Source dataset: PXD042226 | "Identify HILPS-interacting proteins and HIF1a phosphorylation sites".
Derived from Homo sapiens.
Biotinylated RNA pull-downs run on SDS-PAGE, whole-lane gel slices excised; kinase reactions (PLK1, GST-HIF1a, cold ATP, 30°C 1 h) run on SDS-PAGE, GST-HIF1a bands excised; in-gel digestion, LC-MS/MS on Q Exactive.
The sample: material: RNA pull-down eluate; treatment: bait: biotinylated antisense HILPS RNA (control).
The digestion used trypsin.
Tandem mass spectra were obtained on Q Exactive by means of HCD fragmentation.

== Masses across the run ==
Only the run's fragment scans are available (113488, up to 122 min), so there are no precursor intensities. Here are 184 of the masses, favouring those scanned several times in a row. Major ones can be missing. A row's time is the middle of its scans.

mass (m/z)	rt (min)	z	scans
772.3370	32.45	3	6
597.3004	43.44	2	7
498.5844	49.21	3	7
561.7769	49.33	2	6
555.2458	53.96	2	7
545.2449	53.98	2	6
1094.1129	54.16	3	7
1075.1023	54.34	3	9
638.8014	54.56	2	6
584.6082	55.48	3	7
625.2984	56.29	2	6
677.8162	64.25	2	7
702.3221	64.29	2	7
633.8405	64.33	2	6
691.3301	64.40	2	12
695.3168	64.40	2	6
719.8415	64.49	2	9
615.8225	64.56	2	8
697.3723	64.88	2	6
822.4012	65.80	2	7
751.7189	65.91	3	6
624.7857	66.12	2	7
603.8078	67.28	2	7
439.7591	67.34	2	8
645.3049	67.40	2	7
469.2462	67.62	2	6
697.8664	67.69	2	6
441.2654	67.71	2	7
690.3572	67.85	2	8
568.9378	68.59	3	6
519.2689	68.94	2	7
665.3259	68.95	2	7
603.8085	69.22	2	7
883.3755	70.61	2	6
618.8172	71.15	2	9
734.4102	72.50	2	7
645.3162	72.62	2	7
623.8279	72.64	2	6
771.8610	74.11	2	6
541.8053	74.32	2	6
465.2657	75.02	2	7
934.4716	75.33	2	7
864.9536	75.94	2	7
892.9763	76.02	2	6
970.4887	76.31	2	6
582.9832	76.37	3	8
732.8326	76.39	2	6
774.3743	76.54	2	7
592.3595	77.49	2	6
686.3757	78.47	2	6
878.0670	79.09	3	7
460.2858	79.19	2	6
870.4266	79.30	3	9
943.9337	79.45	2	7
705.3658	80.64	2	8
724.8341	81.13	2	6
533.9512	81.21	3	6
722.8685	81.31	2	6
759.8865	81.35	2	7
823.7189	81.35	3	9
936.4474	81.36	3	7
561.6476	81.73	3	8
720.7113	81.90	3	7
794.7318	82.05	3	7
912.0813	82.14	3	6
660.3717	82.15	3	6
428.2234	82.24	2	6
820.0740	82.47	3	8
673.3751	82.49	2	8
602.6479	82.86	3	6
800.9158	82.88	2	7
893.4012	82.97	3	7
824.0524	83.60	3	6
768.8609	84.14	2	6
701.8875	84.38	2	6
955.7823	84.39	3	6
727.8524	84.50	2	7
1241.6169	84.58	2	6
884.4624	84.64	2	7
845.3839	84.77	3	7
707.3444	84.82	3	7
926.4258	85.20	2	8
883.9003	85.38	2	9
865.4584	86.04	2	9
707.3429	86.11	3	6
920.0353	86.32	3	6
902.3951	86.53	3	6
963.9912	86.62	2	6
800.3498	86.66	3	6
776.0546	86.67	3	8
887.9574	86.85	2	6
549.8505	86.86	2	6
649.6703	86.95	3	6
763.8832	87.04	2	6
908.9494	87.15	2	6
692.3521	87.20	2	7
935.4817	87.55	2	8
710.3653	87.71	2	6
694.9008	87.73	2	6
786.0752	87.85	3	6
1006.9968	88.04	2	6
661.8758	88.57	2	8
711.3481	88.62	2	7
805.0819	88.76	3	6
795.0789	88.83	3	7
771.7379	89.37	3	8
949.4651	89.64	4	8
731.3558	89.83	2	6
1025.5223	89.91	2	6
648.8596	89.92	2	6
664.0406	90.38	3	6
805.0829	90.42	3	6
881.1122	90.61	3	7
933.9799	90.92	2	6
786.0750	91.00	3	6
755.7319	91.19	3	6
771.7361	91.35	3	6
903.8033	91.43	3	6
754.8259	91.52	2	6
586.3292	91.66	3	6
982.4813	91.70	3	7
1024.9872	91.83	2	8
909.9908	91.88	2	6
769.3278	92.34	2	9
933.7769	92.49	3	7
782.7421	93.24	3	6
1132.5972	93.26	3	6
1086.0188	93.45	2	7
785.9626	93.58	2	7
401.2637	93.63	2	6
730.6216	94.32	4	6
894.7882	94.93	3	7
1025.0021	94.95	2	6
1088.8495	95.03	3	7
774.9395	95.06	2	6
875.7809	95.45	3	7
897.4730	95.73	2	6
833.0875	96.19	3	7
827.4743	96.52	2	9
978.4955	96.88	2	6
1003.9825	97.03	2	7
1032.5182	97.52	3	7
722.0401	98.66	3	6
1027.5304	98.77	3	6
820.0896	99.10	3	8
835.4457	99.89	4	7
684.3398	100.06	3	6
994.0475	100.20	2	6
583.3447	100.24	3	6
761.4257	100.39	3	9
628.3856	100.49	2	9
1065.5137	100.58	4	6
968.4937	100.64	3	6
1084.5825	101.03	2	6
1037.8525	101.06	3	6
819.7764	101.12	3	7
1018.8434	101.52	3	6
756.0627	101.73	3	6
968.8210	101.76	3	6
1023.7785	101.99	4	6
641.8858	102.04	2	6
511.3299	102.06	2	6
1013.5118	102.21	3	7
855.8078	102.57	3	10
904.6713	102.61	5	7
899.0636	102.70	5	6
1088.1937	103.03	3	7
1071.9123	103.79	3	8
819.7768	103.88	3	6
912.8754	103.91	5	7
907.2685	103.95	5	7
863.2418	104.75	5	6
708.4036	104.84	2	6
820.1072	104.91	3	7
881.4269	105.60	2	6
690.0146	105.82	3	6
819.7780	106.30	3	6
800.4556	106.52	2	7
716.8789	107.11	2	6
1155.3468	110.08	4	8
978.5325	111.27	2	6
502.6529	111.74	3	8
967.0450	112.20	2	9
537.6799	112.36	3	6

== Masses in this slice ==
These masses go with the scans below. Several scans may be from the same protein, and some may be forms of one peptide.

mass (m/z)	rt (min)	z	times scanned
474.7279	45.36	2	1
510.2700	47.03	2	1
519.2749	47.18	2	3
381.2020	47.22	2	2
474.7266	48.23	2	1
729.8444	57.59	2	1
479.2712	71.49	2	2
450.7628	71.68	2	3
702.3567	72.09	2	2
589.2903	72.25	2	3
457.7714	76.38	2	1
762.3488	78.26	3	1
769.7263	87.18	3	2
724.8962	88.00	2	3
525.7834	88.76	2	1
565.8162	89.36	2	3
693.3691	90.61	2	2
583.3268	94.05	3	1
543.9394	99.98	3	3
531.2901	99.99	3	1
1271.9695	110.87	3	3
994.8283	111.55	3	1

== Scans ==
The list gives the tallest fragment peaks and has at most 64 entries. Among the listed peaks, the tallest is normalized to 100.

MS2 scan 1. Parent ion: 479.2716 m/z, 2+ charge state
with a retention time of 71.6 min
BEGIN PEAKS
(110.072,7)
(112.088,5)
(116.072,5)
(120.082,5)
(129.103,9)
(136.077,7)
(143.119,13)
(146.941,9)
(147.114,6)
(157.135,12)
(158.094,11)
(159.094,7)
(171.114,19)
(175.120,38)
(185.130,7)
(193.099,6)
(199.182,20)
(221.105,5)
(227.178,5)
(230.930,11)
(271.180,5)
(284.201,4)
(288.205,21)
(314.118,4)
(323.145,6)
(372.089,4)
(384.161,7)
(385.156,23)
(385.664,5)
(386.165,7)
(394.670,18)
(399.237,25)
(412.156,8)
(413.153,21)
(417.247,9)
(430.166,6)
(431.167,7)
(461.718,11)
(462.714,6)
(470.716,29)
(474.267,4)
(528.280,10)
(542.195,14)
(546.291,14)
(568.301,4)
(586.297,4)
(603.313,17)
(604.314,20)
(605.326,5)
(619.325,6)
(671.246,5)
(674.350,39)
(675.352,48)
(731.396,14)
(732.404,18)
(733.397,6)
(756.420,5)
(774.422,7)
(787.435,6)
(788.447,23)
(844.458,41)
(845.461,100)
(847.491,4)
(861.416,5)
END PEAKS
Annotation: y1 +R 175.120 | y2 +I 288.205 | y3 +E 417.247 | y4 +E[Carbamidomethyl] 603.313 | y5 +A 674.350 | y6 +L 787.435 | y7 +G 844.458 | b2 +IG 171.114 | b3 +L 284.201 | y1-NH3 158.094 | y2-NH3 271.180 | y3-H2O 399.237 | a2 143.119 | imm. R-NH3 112.088
Match: IGLAE[Carbamidomethyl]EIR
Reliability: low, 60%
Alternatives: IGLAEE[Carbamidomethyl]IR, very low, 5%
The doubt is over which residue is modified.
Protein: Acetyl-CoA carboxylase 1 (ACACA, Q13085), if the peptide is right

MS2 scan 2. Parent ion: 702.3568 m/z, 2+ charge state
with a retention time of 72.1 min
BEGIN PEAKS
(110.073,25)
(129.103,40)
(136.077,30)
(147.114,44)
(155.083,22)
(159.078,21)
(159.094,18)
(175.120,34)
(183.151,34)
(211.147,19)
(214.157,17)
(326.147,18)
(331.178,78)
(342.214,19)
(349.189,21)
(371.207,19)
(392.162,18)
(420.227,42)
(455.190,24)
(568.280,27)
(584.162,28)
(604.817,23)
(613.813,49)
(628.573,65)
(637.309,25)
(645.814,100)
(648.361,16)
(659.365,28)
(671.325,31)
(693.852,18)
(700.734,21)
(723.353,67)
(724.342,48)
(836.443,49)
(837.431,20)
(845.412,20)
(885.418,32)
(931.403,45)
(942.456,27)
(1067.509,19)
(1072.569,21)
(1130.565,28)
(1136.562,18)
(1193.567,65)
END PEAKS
Annotation: y1 +K 147.114 | y2 +W[Oxidation] 349.189 | y3 +A 420.227 | y6 +GM[Oxidation]V 723.353 | y7 +I 836.443 | y11 1193.567 | y12++ +P 645.814 | b2 +LP 211.147 | b6 568.280 | b9 +IGM[Oxidation] 885.418 | y1-H2O 129.103 | y2-H2O 331.178 | y12-CH4SO++ 613.813 | y12-NH3++ 637.309 | a2 183.151 | parent-NH3++ 693.852 | internal PG 155.083 | internal PGGN 326.147 | internal PGGNE 455.190 | imm. W 159.094
Match: LPGGNEIGM[Oxidation]VAW[Oxidation]K
Reliability: fairly high, 90%
Alternatives: nothing close
Protein: Acetyl-CoA carboxylase 1 (ACACA, Q13085)

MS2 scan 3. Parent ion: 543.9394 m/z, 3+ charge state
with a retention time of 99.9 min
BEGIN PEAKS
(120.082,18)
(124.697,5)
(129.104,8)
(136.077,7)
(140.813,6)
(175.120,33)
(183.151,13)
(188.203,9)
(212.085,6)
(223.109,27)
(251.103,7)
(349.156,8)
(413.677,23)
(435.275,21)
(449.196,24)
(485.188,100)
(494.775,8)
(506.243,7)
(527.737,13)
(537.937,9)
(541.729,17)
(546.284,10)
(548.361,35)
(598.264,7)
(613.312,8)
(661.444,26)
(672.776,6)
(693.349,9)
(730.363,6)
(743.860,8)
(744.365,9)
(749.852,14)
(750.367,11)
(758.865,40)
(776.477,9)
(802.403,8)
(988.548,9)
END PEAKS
Annotation: y1 +R 175.120 | y3 +FL 435.275 | y4 +L 548.361 | y5 +L 661.444 | y6 +D 776.477 | y10++ 613.312 | y12++ +SF 730.363 | y13++ +G 758.865 | y13-H2O++ 749.852 | y13-NH3++ 750.367 | parent-H2O+++ 537.937 | internal GSFG 349.156 | imm. F 120.082
Match: IGSFGPQEDLLFLR and a potassium ion in place of a proton (+37.956 Da), position not fixed by the fragments
Reliability: fairly high, 90%
Alternatives: nothing close
Protein: Acetyl-CoA carboxylase 1 (ACACA, Q13085)

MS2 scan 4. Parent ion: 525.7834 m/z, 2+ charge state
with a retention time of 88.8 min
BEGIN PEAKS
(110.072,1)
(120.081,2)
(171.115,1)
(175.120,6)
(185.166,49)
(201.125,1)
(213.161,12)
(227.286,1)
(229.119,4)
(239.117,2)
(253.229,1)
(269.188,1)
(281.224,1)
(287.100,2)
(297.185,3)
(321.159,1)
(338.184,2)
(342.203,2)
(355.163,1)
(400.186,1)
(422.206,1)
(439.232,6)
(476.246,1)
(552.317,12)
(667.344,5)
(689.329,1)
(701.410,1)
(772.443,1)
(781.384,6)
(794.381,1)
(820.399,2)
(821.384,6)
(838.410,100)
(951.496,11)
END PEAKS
Annotation: y1 +R 175.120 | y2 +Y 338.184 | y3 +T 439.232 | y4 +I 552.317 | y5 +D 667.344 | y6 +N 781.384 | y7 +G 838.410 | y8 +I 951.496 | y8++ 476.246 | b2 +VI 213.161 | y2-NH3 321.159 | y3-NH3 422.206 | y7-H2O 820.399 | y7-NH3 821.384 | a2 185.166 | internal IG 171.115 | internal DI-CO 201.125 | internal DI 229.119 | internal GND 287.100 | internal IGND 400.186
Match: VIGNDITYR
Reliability: high, 99%
Alternatives: nothing close
Protein: Acetyl-CoA carboxylase 1 (ACACA, Q13085)

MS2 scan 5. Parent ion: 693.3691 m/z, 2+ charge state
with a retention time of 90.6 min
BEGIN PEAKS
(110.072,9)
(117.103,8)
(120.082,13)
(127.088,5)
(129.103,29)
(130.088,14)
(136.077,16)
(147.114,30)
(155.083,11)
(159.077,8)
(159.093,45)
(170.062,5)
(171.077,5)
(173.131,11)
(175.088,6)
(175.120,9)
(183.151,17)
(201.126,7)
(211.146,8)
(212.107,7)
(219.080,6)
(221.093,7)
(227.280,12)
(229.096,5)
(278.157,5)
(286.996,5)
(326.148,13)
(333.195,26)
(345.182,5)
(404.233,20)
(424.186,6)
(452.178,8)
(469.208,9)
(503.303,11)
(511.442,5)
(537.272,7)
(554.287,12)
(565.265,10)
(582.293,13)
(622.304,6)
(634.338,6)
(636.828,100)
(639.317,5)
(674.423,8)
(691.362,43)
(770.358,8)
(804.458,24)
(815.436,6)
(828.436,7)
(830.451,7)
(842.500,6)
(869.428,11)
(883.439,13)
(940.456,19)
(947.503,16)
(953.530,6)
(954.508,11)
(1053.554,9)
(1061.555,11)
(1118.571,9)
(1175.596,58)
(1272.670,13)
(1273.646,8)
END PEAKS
Relative to scan 2, the neutral mass is about 17.98 Da lighter. Shared peaks include that scan's b2 and y1. Shifted by that mass, divided by the ion's charge: that scan's y11 to 1175.596, y12++ to 636.828.
Annotation: y1 +K 147.114 | y2 +W 333.195 | y3 +A 404.233 | y4 +V 503.303 | y5 +M 634.338 | y6 +G 691.362 | y7 +I 804.458 | y8 +E[Methyl] 947.503 | y9 +N 1061.555 | y10 +G 1118.571 | y11 +G 1175.596 | y12 +P 1272.670 | y12++ 636.828 | b2 +LP 211.146 | b6 582.293 | b9 +IGM 883.439 | b11 +VA 1053.554 | y1-H2O 129.103 | y1-NH3 130.088 | b6-NH3 565.265 | a2 183.151 | internal PG-CO 127.088 | internal PG 155.083 | internal PGG 212.107 | internal GGN 229.096 | internal PGGN 326.148 | internal PGGNE[Methyl] 469.208 | imm. W 159.093
Match: LPGGNE[Methyl]IGMVAWK
Reliability: fairly high, 90%
Alternatives: nothing close
Protein: Acetyl-CoA carboxylase 1 (ACACA, Q13085)

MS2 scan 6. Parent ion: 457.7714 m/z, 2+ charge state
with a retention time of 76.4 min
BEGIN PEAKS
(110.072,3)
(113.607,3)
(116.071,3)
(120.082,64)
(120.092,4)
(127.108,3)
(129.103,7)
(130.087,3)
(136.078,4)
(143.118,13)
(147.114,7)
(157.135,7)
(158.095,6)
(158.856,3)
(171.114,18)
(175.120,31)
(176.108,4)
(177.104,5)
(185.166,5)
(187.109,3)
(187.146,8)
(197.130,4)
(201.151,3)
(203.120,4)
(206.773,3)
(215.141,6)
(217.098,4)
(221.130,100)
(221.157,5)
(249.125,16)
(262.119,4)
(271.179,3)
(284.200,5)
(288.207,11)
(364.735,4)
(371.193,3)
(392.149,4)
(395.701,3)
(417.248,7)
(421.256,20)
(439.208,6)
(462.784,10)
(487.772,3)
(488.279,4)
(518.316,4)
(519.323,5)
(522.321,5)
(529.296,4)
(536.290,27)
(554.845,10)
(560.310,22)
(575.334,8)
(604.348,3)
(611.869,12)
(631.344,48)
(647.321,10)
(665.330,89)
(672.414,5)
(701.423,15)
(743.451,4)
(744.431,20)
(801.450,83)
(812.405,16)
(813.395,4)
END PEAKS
Annotation: y1 +R 175.120 | y2 +I 288.207 | y3 +E 417.248 | y4 +E[Methyl] 560.310 | y5 +A 631.344 | y6 +L 744.431 | y7 +G 801.450 | b2 +IG 171.114 | b3 +L 284.200 | y1-NH3 158.095 | y2-NH3 271.179 | a2 143.118
Match: IGLAE[Methyl]EIR
Reliability: fairly high, 85%
Alternatives: nothing close
Protein: Acetyl-CoA carboxylase 1 (ACACA, Q13085)

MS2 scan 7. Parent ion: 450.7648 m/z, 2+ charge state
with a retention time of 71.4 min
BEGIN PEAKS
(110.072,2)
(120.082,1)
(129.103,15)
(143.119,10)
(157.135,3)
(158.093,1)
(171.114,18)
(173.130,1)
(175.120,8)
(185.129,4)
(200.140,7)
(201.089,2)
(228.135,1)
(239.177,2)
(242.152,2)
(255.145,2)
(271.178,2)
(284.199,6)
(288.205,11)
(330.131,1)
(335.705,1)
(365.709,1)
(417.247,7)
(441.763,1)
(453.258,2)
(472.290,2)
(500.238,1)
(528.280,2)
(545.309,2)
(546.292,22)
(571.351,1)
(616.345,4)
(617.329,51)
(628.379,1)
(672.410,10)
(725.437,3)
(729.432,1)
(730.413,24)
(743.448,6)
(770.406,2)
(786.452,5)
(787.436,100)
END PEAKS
Compared with scan 6, this peptide measures about 14.01 Da lighter. Recurring here: scan 6's b2, b3, y1, y2 and y3. Moved by the same mass: that scan's y4 to 546.292, y5 to 617.329, y6 to 730.413, y7 to 787.436.
Annotation: y1 +R 175.120 | y2 +I 288.205 | y3 +E 417.247 | y4 +E 546.292 | y5 +A 617.329 | y6 +L 730.413 | y6++ 365.709 | y7 +G 787.436 | b2 +IG 171.114 | b3 +L 284.199 | y1-NH3 158.093 | y2-NH3 271.178 | y4-H2O 528.280 | y7-NH3 770.406 | a2 143.119 | parent-H2O++ 441.763 | internal LA-CO 157.135 | internal LA 185.129 | internal AE 201.089 | internal GLA 242.152 | internal AEE 330.131
Match: IGLAEEIR
Reliability: high, 99%
Alternatives: nothing close
Protein: Acetyl-CoA carboxylase 1 (ACACA, Q13085)

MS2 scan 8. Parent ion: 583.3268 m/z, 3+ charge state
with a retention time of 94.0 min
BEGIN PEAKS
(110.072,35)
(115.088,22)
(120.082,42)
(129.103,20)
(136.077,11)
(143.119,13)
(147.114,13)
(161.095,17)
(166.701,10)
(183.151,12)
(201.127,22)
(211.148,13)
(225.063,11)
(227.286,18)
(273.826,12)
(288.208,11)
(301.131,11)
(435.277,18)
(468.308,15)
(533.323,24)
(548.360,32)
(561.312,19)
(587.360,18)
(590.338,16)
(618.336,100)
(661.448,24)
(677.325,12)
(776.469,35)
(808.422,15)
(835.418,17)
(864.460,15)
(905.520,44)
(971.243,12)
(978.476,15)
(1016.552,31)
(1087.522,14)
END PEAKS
Compared with scan 3, this peptide measures about 118.16 Da heavier. The peaks in common include that scan's y3, y4, y5 and y6.
Annotation: y2 +LR 288.208 | y3 +F 435.277 | y4 +L 548.360 | y5 +L 661.448 | y6 +D 776.469 | y7 +E 905.520 | b5 561.312 | b6 +G 618.336 | b10 1087.522 | y8-NH3 1016.552 | a5 533.323 | imm. F 120.082
Match: RIGSFGPQEDLLFLR
Reliability: high, 99%
Alternatives: nothing close
Protein: Acetyl-CoA carboxylase 1 (ACACA, Q13085)

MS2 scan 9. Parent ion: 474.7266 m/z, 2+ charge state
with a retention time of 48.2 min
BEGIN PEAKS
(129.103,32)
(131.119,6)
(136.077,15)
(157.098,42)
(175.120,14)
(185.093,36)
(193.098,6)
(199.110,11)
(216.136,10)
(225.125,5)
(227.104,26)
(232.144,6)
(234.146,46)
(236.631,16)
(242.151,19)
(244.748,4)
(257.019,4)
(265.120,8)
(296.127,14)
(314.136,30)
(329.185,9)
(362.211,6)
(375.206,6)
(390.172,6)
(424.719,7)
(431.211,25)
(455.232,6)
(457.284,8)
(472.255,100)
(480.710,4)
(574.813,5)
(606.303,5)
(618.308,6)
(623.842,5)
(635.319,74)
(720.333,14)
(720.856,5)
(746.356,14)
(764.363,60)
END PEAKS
Annotation: y1 +R 175.120 | y2 +G 232.144 | y4 +PE[Methyl] 472.255 | y4++ 236.631 | y5 +Y 635.319 | y6 +E 764.363 | y7++ +P 431.211 | b2 +SP 185.093 | b3 +E 314.136 | y4-NH3 455.232 | y6-H2O 746.356 | b3-H2O 296.127 | a2 157.098 | internal PE-CO 199.110 | internal PE 227.104 | internal PEY 390.172 | imm. Y 136.077
Match: SPEYPE[Methyl]GR
Reliability: fairly high, 90%
Alternatives: nothing close
Protein: Acetyl-CoA carboxylase 1 (ACACA, Q13085)

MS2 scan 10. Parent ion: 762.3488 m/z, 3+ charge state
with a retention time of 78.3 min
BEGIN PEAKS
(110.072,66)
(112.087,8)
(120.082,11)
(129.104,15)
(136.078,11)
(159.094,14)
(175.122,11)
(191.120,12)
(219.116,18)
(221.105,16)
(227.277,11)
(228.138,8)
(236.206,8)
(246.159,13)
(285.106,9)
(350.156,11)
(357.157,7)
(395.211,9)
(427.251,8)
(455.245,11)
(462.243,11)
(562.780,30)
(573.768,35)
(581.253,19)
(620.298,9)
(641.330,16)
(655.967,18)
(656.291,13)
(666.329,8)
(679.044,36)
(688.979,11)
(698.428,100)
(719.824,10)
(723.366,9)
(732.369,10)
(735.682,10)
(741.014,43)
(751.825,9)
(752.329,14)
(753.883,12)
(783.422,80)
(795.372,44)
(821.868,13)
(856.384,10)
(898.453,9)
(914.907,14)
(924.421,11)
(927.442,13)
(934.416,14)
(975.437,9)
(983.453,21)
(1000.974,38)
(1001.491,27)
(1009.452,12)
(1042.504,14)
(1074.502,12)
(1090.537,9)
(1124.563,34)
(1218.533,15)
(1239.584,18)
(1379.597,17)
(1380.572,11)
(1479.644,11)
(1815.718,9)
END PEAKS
Annotation: y1 +R 175.122 | y3 +GY 395.211 | y6 +PYK 783.422 | y7 +D 898.453 | y9 +PE 1124.563 | y9++ 562.780 | y15++ 927.442 | y16++ +F 1000.974 | y17++ +M[Oxidation] 1074.502 | b2 +HM[Oxidation] 285.106 | b9++ 581.253 | b12++ +PED 751.825 | y17-CH4SO++ 1042.504 | b2-CH4SO 221.105 | internal FHVA 455.245 | imm. H 110.072 | imm. R-NH3 112.087 | imm. F 120.082 | imm. Y 136.078 | imm. W 159.094 | b12++ isotope 752.329
Match: HM[Oxidation]FHVAWVDPEDPYKGYR plus a sodium ion in place of a proton (+21.982 Da), site not determined
Reliability: low, 40%
Alternatives: nothing close
Protein: Acetyl-CoA carboxylase 1 (ACACA, Q13085), if the peptide is right

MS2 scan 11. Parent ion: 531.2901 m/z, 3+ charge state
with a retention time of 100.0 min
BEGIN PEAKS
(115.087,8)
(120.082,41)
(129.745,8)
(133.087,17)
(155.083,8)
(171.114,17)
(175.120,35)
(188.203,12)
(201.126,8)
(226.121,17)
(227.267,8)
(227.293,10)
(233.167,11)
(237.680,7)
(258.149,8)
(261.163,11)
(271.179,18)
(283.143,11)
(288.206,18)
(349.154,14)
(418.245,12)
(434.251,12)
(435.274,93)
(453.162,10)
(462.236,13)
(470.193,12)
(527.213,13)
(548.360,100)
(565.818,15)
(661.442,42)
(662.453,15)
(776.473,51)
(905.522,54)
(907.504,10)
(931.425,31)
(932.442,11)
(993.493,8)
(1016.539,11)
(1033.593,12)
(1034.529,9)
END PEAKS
Compared with scan 3, this peptide measures about 37.95 Da lighter. The peaks in common include that scan's y1, y3, y4, y5 and y6.
Annotation: y1 +R 175.120 | y2 +L 288.206 | y3 +F 435.274 | y4 +L 548.360 | y5 +L 661.442 | y6 +D 776.473 | y7 +E 905.522 | y9++ +PQ 565.818 | b2 +IG 171.114 | b3 +S 258.149 | b5 +FG 462.236 | b9 931.425 | y2-NH3 271.179 | y3-NH3 418.245 | y8-NH3 1016.539 | internal GP 155.083 | internal PQ 226.121 | internal LF-CO 233.167 | internal LF 261.163 | internal GPQ 283.143 | internal GSFG 349.154 | internal PQED 470.193 | imm. F 120.082
Match: IGSFGPQEDLLFLR
Reliability: high, 99%
Alternatives: nothing close
Protein: Acetyl-CoA carboxylase 1 (ACACA, Q13085)

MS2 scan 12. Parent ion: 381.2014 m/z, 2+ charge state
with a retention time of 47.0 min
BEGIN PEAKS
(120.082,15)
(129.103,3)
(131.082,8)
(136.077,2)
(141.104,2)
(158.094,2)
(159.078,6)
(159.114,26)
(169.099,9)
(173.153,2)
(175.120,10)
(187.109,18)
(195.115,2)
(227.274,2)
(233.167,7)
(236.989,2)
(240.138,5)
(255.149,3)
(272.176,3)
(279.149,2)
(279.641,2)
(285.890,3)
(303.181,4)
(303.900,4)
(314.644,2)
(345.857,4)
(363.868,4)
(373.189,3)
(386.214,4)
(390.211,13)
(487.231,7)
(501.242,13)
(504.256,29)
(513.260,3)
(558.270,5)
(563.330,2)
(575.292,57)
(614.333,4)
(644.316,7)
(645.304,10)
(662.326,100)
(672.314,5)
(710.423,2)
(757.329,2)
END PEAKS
Annotation: y1 +R 175.120 | y3 +GA 303.181 | y4 +S 390.211 | y5 +N 504.256 | y6 +A 575.292 | y7 +S 662.326 | b2 +VS 187.109 | y1-NH3 158.094 | y4-NH3 373.189 | y5-NH3 487.231 | y6-NH3 558.270 | y6-H2O++ 279.149 | y6-NH3++ 279.641 | y7-H2O 644.316 | y7-NH3 645.304 | b2-H2O 169.099 | b3-H2O 240.138 | a2 159.114 | internal SA-CO 131.082 | internal SA 159.078
Match: VSANSGAR
Reliability: high, 99%
Alternatives: nothing close
Protein: Acetyl-CoA carboxylase 1 (ACACA, Q13085)

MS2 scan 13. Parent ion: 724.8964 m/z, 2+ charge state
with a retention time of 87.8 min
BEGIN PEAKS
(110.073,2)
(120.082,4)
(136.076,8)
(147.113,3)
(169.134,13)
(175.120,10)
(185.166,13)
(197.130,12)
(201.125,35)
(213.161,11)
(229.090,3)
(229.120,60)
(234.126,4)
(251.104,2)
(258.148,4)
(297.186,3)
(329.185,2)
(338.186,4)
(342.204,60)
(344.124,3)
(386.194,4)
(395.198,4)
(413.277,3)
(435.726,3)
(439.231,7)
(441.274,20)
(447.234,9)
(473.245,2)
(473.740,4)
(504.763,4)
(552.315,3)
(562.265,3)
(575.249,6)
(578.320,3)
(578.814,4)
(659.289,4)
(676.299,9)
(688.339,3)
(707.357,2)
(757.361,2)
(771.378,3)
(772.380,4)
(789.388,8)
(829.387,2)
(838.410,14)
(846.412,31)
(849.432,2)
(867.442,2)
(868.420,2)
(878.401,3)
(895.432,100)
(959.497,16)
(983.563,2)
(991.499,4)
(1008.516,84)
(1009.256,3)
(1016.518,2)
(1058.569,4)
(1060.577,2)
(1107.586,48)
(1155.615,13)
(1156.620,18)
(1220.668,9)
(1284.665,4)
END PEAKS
Compared with scan 4, the neutral mass is about 398.23 Da heavier. Recurring here: scan 4's y1, y2, y3 and y4.
Annotation: y1 +R 175.120 | y2 +Y 338.186 | y3 +T 439.231 | y4 +I 552.315 | y6 +ND[Carbamidomethyl] 838.410 | y7 +G 895.432 | y8 +I 1008.516 | y8++ 504.763 | y9 +V 1107.586 | y10 +I 1220.668 | b2 +DI 229.120 | b3 +I 342.204 | b4 +V 441.274 | y7-NH3 878.401 | y8-NH3 991.499 | a2 201.125 | a4 413.277 | internal IV-CO 185.166 | internal IV 213.161 | internal GND[Carbamidomethyl] 344.124 | imm. Y 136.076
Match: DIIVIGND[Carbamidomethyl]ITYR
Reliability: medium, 75%
Alternatives: nothing close
Protein: Acetyl-CoA carboxylase 1 (ACACA, Q13085), if the peptide is right

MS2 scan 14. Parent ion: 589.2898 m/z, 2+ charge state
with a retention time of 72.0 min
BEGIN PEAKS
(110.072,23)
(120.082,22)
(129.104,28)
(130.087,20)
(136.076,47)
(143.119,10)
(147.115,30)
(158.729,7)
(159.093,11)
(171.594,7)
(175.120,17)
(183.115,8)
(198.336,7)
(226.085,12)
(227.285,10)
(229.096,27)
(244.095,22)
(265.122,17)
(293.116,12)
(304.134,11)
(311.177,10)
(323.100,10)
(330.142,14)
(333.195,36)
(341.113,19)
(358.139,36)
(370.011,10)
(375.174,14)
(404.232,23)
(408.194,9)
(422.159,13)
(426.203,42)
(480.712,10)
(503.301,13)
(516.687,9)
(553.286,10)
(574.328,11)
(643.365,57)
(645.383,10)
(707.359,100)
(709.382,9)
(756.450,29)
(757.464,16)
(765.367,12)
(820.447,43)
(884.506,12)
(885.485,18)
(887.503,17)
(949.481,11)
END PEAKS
Compared with scan 5, this peptide measures about 208.16 Da lighter. Recurring here: scan 5's y1, y2, y3 and y4.
Annotation: y1 +K 147.115 | y2 +W 333.195 | y3 +A 404.232 | y4 +V 503.301 | y6 +GM[Oxidation] 707.359 | y7 +I 820.447 | y8 +E 949.481 | b3 +GGN 229.096 | b4 +E 358.139 | y1-H2O 129.104 | y1-NH3 130.087 | y6-CH4SO 643.365 | y7-CH4SO 756.450 | y8-CH4SO 885.485 | b4-NH3 341.113 | a4 330.142 | internal GM[Oxidation]V 304.134 | internal GM[Oxidation]VA 375.174 | imm. W 159.093
Match: GGNEIGM[Oxidation]VAWK
Reliability: high, 99%
Alternatives: nothing close
Protein: Acetyl-CoA carboxylase 1 (ACACA, Q13085)

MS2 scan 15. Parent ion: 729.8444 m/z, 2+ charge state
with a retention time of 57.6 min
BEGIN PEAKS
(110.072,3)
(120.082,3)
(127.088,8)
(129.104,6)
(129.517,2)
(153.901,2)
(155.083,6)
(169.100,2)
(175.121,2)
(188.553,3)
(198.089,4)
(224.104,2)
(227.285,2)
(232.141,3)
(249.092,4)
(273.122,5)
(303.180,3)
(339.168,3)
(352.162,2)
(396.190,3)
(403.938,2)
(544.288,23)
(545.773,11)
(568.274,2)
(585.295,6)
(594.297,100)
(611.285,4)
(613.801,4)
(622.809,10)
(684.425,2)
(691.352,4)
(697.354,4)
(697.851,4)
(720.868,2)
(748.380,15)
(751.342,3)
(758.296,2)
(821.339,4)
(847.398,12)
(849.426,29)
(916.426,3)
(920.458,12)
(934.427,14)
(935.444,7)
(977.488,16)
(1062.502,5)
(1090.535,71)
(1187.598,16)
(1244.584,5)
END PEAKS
Annotation: y1 +R 175.121 | y2 +G 232.141 | y7 847.398 | y8 +S 934.427 | y9 +K 1062.502 | b2 +M[Oxidation]T 249.092 | b5 +FKS 611.285 | y8-H2O 916.426 | imm. F 120.082
Match: M[Oxidation]TFKSPEYPEGR with an M+1 precursor
Reliability: medium, 80%
Alternatives: nothing close
Protein: Acetyl-CoA carboxylase 1 (ACACA, Q13085), if the peptide is right

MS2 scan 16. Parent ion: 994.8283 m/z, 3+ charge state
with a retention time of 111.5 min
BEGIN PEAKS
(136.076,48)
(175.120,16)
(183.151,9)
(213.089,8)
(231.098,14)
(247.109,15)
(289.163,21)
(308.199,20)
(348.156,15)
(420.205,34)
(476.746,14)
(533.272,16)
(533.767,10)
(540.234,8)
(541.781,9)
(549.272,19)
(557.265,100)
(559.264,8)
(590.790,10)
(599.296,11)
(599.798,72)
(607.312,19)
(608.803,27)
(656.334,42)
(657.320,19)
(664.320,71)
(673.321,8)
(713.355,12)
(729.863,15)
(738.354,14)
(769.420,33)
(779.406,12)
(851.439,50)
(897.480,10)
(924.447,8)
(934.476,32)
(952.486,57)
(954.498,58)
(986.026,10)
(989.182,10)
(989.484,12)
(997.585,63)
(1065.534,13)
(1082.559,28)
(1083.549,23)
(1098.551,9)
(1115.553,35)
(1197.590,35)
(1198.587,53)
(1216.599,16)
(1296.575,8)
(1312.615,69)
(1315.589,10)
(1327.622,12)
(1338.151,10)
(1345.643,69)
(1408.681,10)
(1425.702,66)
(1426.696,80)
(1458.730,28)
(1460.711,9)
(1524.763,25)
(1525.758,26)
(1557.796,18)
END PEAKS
Annotation: y1 +R 175.120 | y2 +N 289.163 | y3 +M 420.205 | y4 +H 557.265 | y5 +V 656.334 | y6 +L 769.420 | y7 +Q 897.480 | y8 +G 954.498 | y9 +Q 1082.559 | y9++ 541.781 | y10 +D 1197.590 | y10++ 599.296 | y11 +D 1312.615 | y12 +L 1425.702 | y12++ 713.355 | y13 +V 1524.763 | y16++ +TEL 934.476 | y23++ 1338.151 | b3 +PPL 308.199 | b6 +PSD 607.312 | b7 +M 738.354 | b8 +L 851.439 | b9 +T 952.486 | b10 +Y 1115.553 | b11 +T 1216.599 | b12 +E 1345.643 | b13 +L 1458.730 | b14 +V 1557.796 | y4-NH3 540.234 | y9-NH3 1065.534 | y9-NH3++ 533.272 | y10-NH3++ 590.790 | y12-NH3 1408.681 | b11-H2O 1198.587 | b12-H2O 1327.622 | internal TE-H2O 213.089 | internal TE 231.098 | imm. Y 136.076 | y12 isotope 1426.696 | y13 isotope 1525.758
Match: PPLPSDMLTYTELVLDDQGQLVHMNR
Reliability: high, 99%
Alternatives: nothing close
Protein: Acetyl-CoA carboxylase 1 (ACACA, Q13085)

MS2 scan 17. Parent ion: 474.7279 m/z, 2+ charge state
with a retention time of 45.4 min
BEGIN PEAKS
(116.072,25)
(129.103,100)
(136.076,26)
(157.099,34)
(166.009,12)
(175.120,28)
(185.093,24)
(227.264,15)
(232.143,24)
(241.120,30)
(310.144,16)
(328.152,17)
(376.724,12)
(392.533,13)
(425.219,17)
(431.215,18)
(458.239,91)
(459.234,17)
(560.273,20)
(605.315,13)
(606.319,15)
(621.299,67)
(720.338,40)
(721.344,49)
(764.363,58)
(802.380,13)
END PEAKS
Same precursor as scan 9, but 3 min earlier. A modification may sit on another residue here, which would move the fragments between the two sites. Recurring here: scan 9's b2, y1, y2, y6 and y7++.
Annotation: y1 +R 175.120 | y2 +G 232.143 | y4 +PE 458.239 | y5 +Y 621.299 | y6 +E[Methyl] 764.363 | y7++ +P 431.215 | b2 +SP 185.093 | b3 +E[Methyl] 328.152 | b3-H2O 310.144 | a2 157.099 | internal PE[Methyl] 241.120 | imm. Y 136.076
Match: SPE[Methyl]YPEGR
Reliability: fairly high, 90%
Alternatives: nothing close
Protein: Acetyl-CoA carboxylase 1 (ACACA, Q13085)

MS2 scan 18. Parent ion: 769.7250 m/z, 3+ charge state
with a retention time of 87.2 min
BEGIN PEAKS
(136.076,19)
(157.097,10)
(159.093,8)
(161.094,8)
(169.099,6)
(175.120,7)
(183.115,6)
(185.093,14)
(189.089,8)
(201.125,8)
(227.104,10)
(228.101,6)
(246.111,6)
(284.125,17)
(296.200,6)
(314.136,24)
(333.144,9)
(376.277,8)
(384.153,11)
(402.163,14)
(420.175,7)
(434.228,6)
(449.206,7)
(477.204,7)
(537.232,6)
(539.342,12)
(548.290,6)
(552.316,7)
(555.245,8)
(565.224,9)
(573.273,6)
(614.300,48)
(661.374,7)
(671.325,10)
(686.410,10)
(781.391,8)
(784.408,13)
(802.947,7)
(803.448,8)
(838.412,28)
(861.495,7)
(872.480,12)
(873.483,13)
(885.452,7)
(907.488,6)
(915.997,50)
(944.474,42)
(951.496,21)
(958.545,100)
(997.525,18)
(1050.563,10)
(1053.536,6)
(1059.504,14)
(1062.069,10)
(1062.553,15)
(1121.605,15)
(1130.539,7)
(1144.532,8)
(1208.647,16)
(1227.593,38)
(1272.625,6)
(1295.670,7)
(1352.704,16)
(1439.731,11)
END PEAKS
Compared with scan 4, the neutral mass is about 1256.60 Da heavier. The peaks in common include that scan's y1, y4, y6, y7 and y8.
Annotation: y1 +R 175.120 | y4 +ITY 552.316 | y6 +ND 781.391 | y7 +G 838.412 | y8 +I 951.496 | y9 +V 1050.563 | y14++ 802.947 | y16++ +PE 915.997 | y17++ +Y 997.525 | b2 +SP 185.093 | b3 +E 314.136 | b4 +Y 477.204 | b10 1144.532 | y16-NH3++ 907.488 | y18-NH3++ 1053.536 | a2 157.097 | a4 449.206 | internal PEG 284.125 | imm. Y 136.076 | y14++ isotope 803.448
Match: SPEYPEGRDIIVIGNDITYR
Reliability: fairly high, 90%
Alternatives: nothing close
Protein: Acetyl-CoA carboxylase 1 (ACACA, Q13085)

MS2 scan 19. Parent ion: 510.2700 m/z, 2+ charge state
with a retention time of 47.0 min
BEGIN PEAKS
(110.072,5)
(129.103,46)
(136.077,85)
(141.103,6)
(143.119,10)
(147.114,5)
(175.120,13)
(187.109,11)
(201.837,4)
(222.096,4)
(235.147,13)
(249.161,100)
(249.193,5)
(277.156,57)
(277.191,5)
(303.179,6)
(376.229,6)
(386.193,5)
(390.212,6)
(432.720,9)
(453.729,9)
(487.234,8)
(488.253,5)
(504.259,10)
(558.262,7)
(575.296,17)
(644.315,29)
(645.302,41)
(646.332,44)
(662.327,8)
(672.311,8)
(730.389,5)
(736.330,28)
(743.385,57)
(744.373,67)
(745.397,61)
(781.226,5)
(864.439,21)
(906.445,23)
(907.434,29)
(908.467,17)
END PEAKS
Against scan 12, the neutral mass is about 258.14 Da heavier. The peaks in common include scan 12's y1, y3, y4, y5 and y6.
Annotation: y1 +R 175.120 | y3 +GA 303.179 | y4 +S 390.212 | y5 +N 504.259 | y6 +A 575.296 | y7 +S[Dehydrated] 644.315 | y8 +V 743.385 | y9 +Y 906.445 | y9++ 453.729 | b2 +IY 277.156 | b3 +V 376.229 | y5-NH3 487.234 | y6-NH3 558.262 | a2 249.161 | imm. Y 136.077
Match: IYVS[Dehydrated]ANSGAR
Reliability: fairly high, 90%
Alternatives: nothing close
Protein: Acetyl-CoA carboxylase 1 (ACACA, Q13085)

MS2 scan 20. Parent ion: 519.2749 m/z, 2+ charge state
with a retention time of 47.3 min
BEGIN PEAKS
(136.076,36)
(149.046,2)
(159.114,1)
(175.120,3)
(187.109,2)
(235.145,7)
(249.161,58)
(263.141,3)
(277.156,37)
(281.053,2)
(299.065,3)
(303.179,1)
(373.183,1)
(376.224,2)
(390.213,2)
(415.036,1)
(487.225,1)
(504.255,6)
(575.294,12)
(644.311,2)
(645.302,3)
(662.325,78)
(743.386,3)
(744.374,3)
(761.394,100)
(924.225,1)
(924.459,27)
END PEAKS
Against scan 19, the neutral mass is about 18.01 Da heavier. Recurring here: that scan's b2, b3, y1, y3, y4, y5 and y6. Moved by the same mass: that scan's y7 to 662.325, y8 to 761.394, y9 to 924.459.
Annotation: y1 +R 175.120 | y3 +GA 303.179 | y4 +S 390.213 | y5 +N 504.255 | y6 +A 575.294 | y7 +S 662.325 | y8 +V 761.394 | y9 +Y 924.459 | b2 +IY 277.156 | b3 +V 376.224 | y4-NH3 373.183 | y5-NH3 487.225 | y7-H2O 644.311 | y7-NH3 645.302 | y8-H2O 743.386 | y8-NH3 744.374 | a2 249.161 | internal VS-CO 159.114 | internal VS 187.109 | internal YV-CO 235.145 | internal YV 263.141 | imm. Y 136.076
Match: IYVSANSGAR
Reliability: high, 99%
Alternatives: nothing close
Protein: Acetyl-CoA carboxylase 1 (ACACA, Q13085)

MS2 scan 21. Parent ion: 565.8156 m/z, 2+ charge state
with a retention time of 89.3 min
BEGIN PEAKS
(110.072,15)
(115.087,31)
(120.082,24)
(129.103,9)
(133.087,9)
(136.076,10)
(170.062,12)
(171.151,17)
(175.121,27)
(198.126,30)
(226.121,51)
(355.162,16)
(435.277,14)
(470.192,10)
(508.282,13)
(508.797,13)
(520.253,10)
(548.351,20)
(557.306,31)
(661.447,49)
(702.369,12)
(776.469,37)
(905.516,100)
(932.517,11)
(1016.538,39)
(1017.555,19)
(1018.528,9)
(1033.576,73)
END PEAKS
Relative to scan 11, the neutral mass is about 461.23 Da lighter. Shared peaks include that scan's y1, y3, y4, y5, y6 and y7. Shifted by that mass: that scan's b9 to 470.192 (b4 here).
Annotation: y1 +R 175.121 | y3 +FL 435.277 | y4 +L 548.351 | y5 +L 661.447 | y6 +D 776.469 | y7 +E 905.516 | y8 +Q 1033.576 | b2 +PQ 226.121 | b3 +E 355.162 | b4 +D 470.192 | y8-NH3 1016.538 | y8-H2O++ 508.282 | a2 198.126 | parent-NH3++ 557.306 | imm. F 120.082
Match: PQEDLLFLR
Reliability: high, 99%
Alternatives: nothing close
Protein: Acetyl-CoA carboxylase 1 (ACACA, Q13085)

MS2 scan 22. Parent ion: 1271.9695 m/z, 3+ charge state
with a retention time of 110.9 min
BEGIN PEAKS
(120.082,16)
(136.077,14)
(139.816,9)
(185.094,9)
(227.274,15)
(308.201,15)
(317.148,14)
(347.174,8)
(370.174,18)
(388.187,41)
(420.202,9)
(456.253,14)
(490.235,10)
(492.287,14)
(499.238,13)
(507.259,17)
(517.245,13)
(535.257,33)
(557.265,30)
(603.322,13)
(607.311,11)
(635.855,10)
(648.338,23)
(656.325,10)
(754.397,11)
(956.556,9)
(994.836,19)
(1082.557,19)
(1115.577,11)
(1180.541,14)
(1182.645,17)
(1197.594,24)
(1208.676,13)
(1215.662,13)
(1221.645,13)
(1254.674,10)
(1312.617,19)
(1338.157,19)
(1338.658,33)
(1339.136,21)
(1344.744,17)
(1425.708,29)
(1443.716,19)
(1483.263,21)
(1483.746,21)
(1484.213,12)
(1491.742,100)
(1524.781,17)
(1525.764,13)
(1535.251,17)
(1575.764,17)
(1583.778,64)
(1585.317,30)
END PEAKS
Compared with scan 16, the neutral mass is about 831.42 Da heavier. The peaks in common include that scan's y4, y5, y9, y10, y11, y12, y13 and y23++.
Annotation: y3 +MNR 420.202 | y4 +H 557.265 | y5 +V 656.325 | y9 1082.557 | y10 +D 1197.594 | y11 +D 1312.617 | y12 +L 1425.708 | y13 +V 1524.781 | y23++ 1338.157 | y26++ +PPL 1491.742 | y27++ +S 1535.251 | y28++ +P 1583.778 | b3 +STQ 317.148 | b4 +A 388.187 | b5 +F 535.257 | b6 +L 648.338 | y10-NH3 1180.541 | y26-NH3++ 1483.263 | b4-H2O 370.174 | b5-H2O 517.245 | a5 507.259 | internal PS 185.094 | internal PPL 308.201 | internal QAF 347.174 | internal PSPPL 492.287 | internal PPLPSD 607.311 | imm. F 120.082 | imm. Y 136.077 | y23++ isotope 1338.658
Match: STQAFLPSPPLPSDMLTYTELVLDDQGQLVHMNR
Reliability: fairly high, 90%
Alternatives: nothing close
Protein: Acetyl-CoA carboxylase 1 (ACACA, Q13085)

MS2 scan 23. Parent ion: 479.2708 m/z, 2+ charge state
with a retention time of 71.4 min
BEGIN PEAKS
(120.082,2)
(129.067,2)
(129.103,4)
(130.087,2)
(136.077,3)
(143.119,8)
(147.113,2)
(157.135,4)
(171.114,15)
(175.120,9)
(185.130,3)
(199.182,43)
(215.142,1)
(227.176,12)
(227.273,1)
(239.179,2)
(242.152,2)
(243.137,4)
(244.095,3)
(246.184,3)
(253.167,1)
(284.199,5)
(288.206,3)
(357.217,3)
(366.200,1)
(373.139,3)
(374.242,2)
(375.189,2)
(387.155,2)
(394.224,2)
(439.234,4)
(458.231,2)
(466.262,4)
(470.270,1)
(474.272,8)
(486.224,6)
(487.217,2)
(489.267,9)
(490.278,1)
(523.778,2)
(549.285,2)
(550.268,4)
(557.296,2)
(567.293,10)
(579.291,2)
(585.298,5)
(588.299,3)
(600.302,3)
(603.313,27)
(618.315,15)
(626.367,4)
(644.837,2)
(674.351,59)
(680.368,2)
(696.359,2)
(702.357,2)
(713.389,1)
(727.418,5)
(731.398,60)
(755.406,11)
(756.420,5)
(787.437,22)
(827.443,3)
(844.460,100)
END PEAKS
Annotation: y1 +R 175.120 | y2 +I 288.206 | y3 +E[Carbamidomethyl] 474.272 | y4 +E 603.313 | y5 +A 674.351 | y6 +L 787.437 | y6++ 394.224 | y7 +G 844.460 | b2 +IG 171.114 | b3 +L 284.199 | y4-H2O 585.298 | a2 143.119 | parent-H2O++ 470.270 | internal LA-CO 157.135 | internal LA 185.130 | internal GLA 242.152 | internal AEE[Carbamidomethyl] 387.155
Match: IGLAEE[Carbamidomethyl]IR
Reliability: low, 40%
Alternatives: nothing close
Protein: Acetyl-CoA carboxylase 1 (ACACA, Q13085), if the peptide is right

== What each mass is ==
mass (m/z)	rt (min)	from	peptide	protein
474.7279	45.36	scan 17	SPE[Methyl]YPEGR	ACACA
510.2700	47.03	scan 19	IYVS[Dehydrated]ANSGAR	ACACA
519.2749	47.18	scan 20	IYVSANSGAR	ACACA
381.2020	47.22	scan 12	VSANSGAR	ACACA
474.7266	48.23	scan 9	SPEYPE[Methyl]GR	ACACA
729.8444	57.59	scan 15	M[Oxidation]TFKSPEYPEGR with an M+1 precursor (uncertain)	ACACA, if the peptide is right
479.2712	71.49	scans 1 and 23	IGLAE[Carbamidomethyl]EIR (uncertain)	ACACA, if the peptide is right
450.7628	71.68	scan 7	IGLAEEIR	ACACA
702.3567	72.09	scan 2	LPGGNEIGM[Oxidation]VAW[Oxidation]K	ACACA
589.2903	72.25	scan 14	GGNEIGM[Oxidation]VAWK	ACACA
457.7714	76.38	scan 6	IGLAE[Methyl]EIR	ACACA
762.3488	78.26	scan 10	HM[Oxidation]FHVAWVDPEDPYKGYR and a sodium ion in place of a proton (+21.982 Da), position not fixed by the fragments (only a guess)	ACACA, if the peptide is right
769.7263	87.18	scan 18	SPEYPEGRDIIVIGNDITYR	ACACA
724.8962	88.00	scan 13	DIIVIGND[Carbamidomethyl]ITYR (uncertain)	ACACA, if the peptide is right
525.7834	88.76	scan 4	VIGNDITYR	ACACA
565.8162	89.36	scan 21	PQEDLLFLR	ACACA
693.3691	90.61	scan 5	LPGGNE[Methyl]IGMVAWK	ACACA
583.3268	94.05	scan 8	RIGSFGPQEDLLFLR	ACACA
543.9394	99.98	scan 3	IGSFGPQEDLLFLR plus a potassium ion in place of a proton (+37.956 Da), site not determined	ACACA
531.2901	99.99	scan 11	IGSFGPQEDLLFLR	ACACA
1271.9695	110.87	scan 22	STQAFLPSPPLPSDMLTYTELVLDDQGQLVHMNR	ACACA
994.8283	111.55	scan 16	PPLPSDMLTYTELVLDDQGQLVHMNR	ACACA

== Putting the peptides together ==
- Scans 2, 3, 4, 5, 6, 7, 8, 9, 11, 12, 14, 16, 17, 18, 19, 20, 21 and 22: 13 peptides of Acetyl-CoA carboxylase 1 (ACACA, Q13085). These scans cover residues 1617-1663, 1668-1701 and 1714-1731 of its 2346 residues. Scans 1, 10, 13, 15 and 23 may belong here too.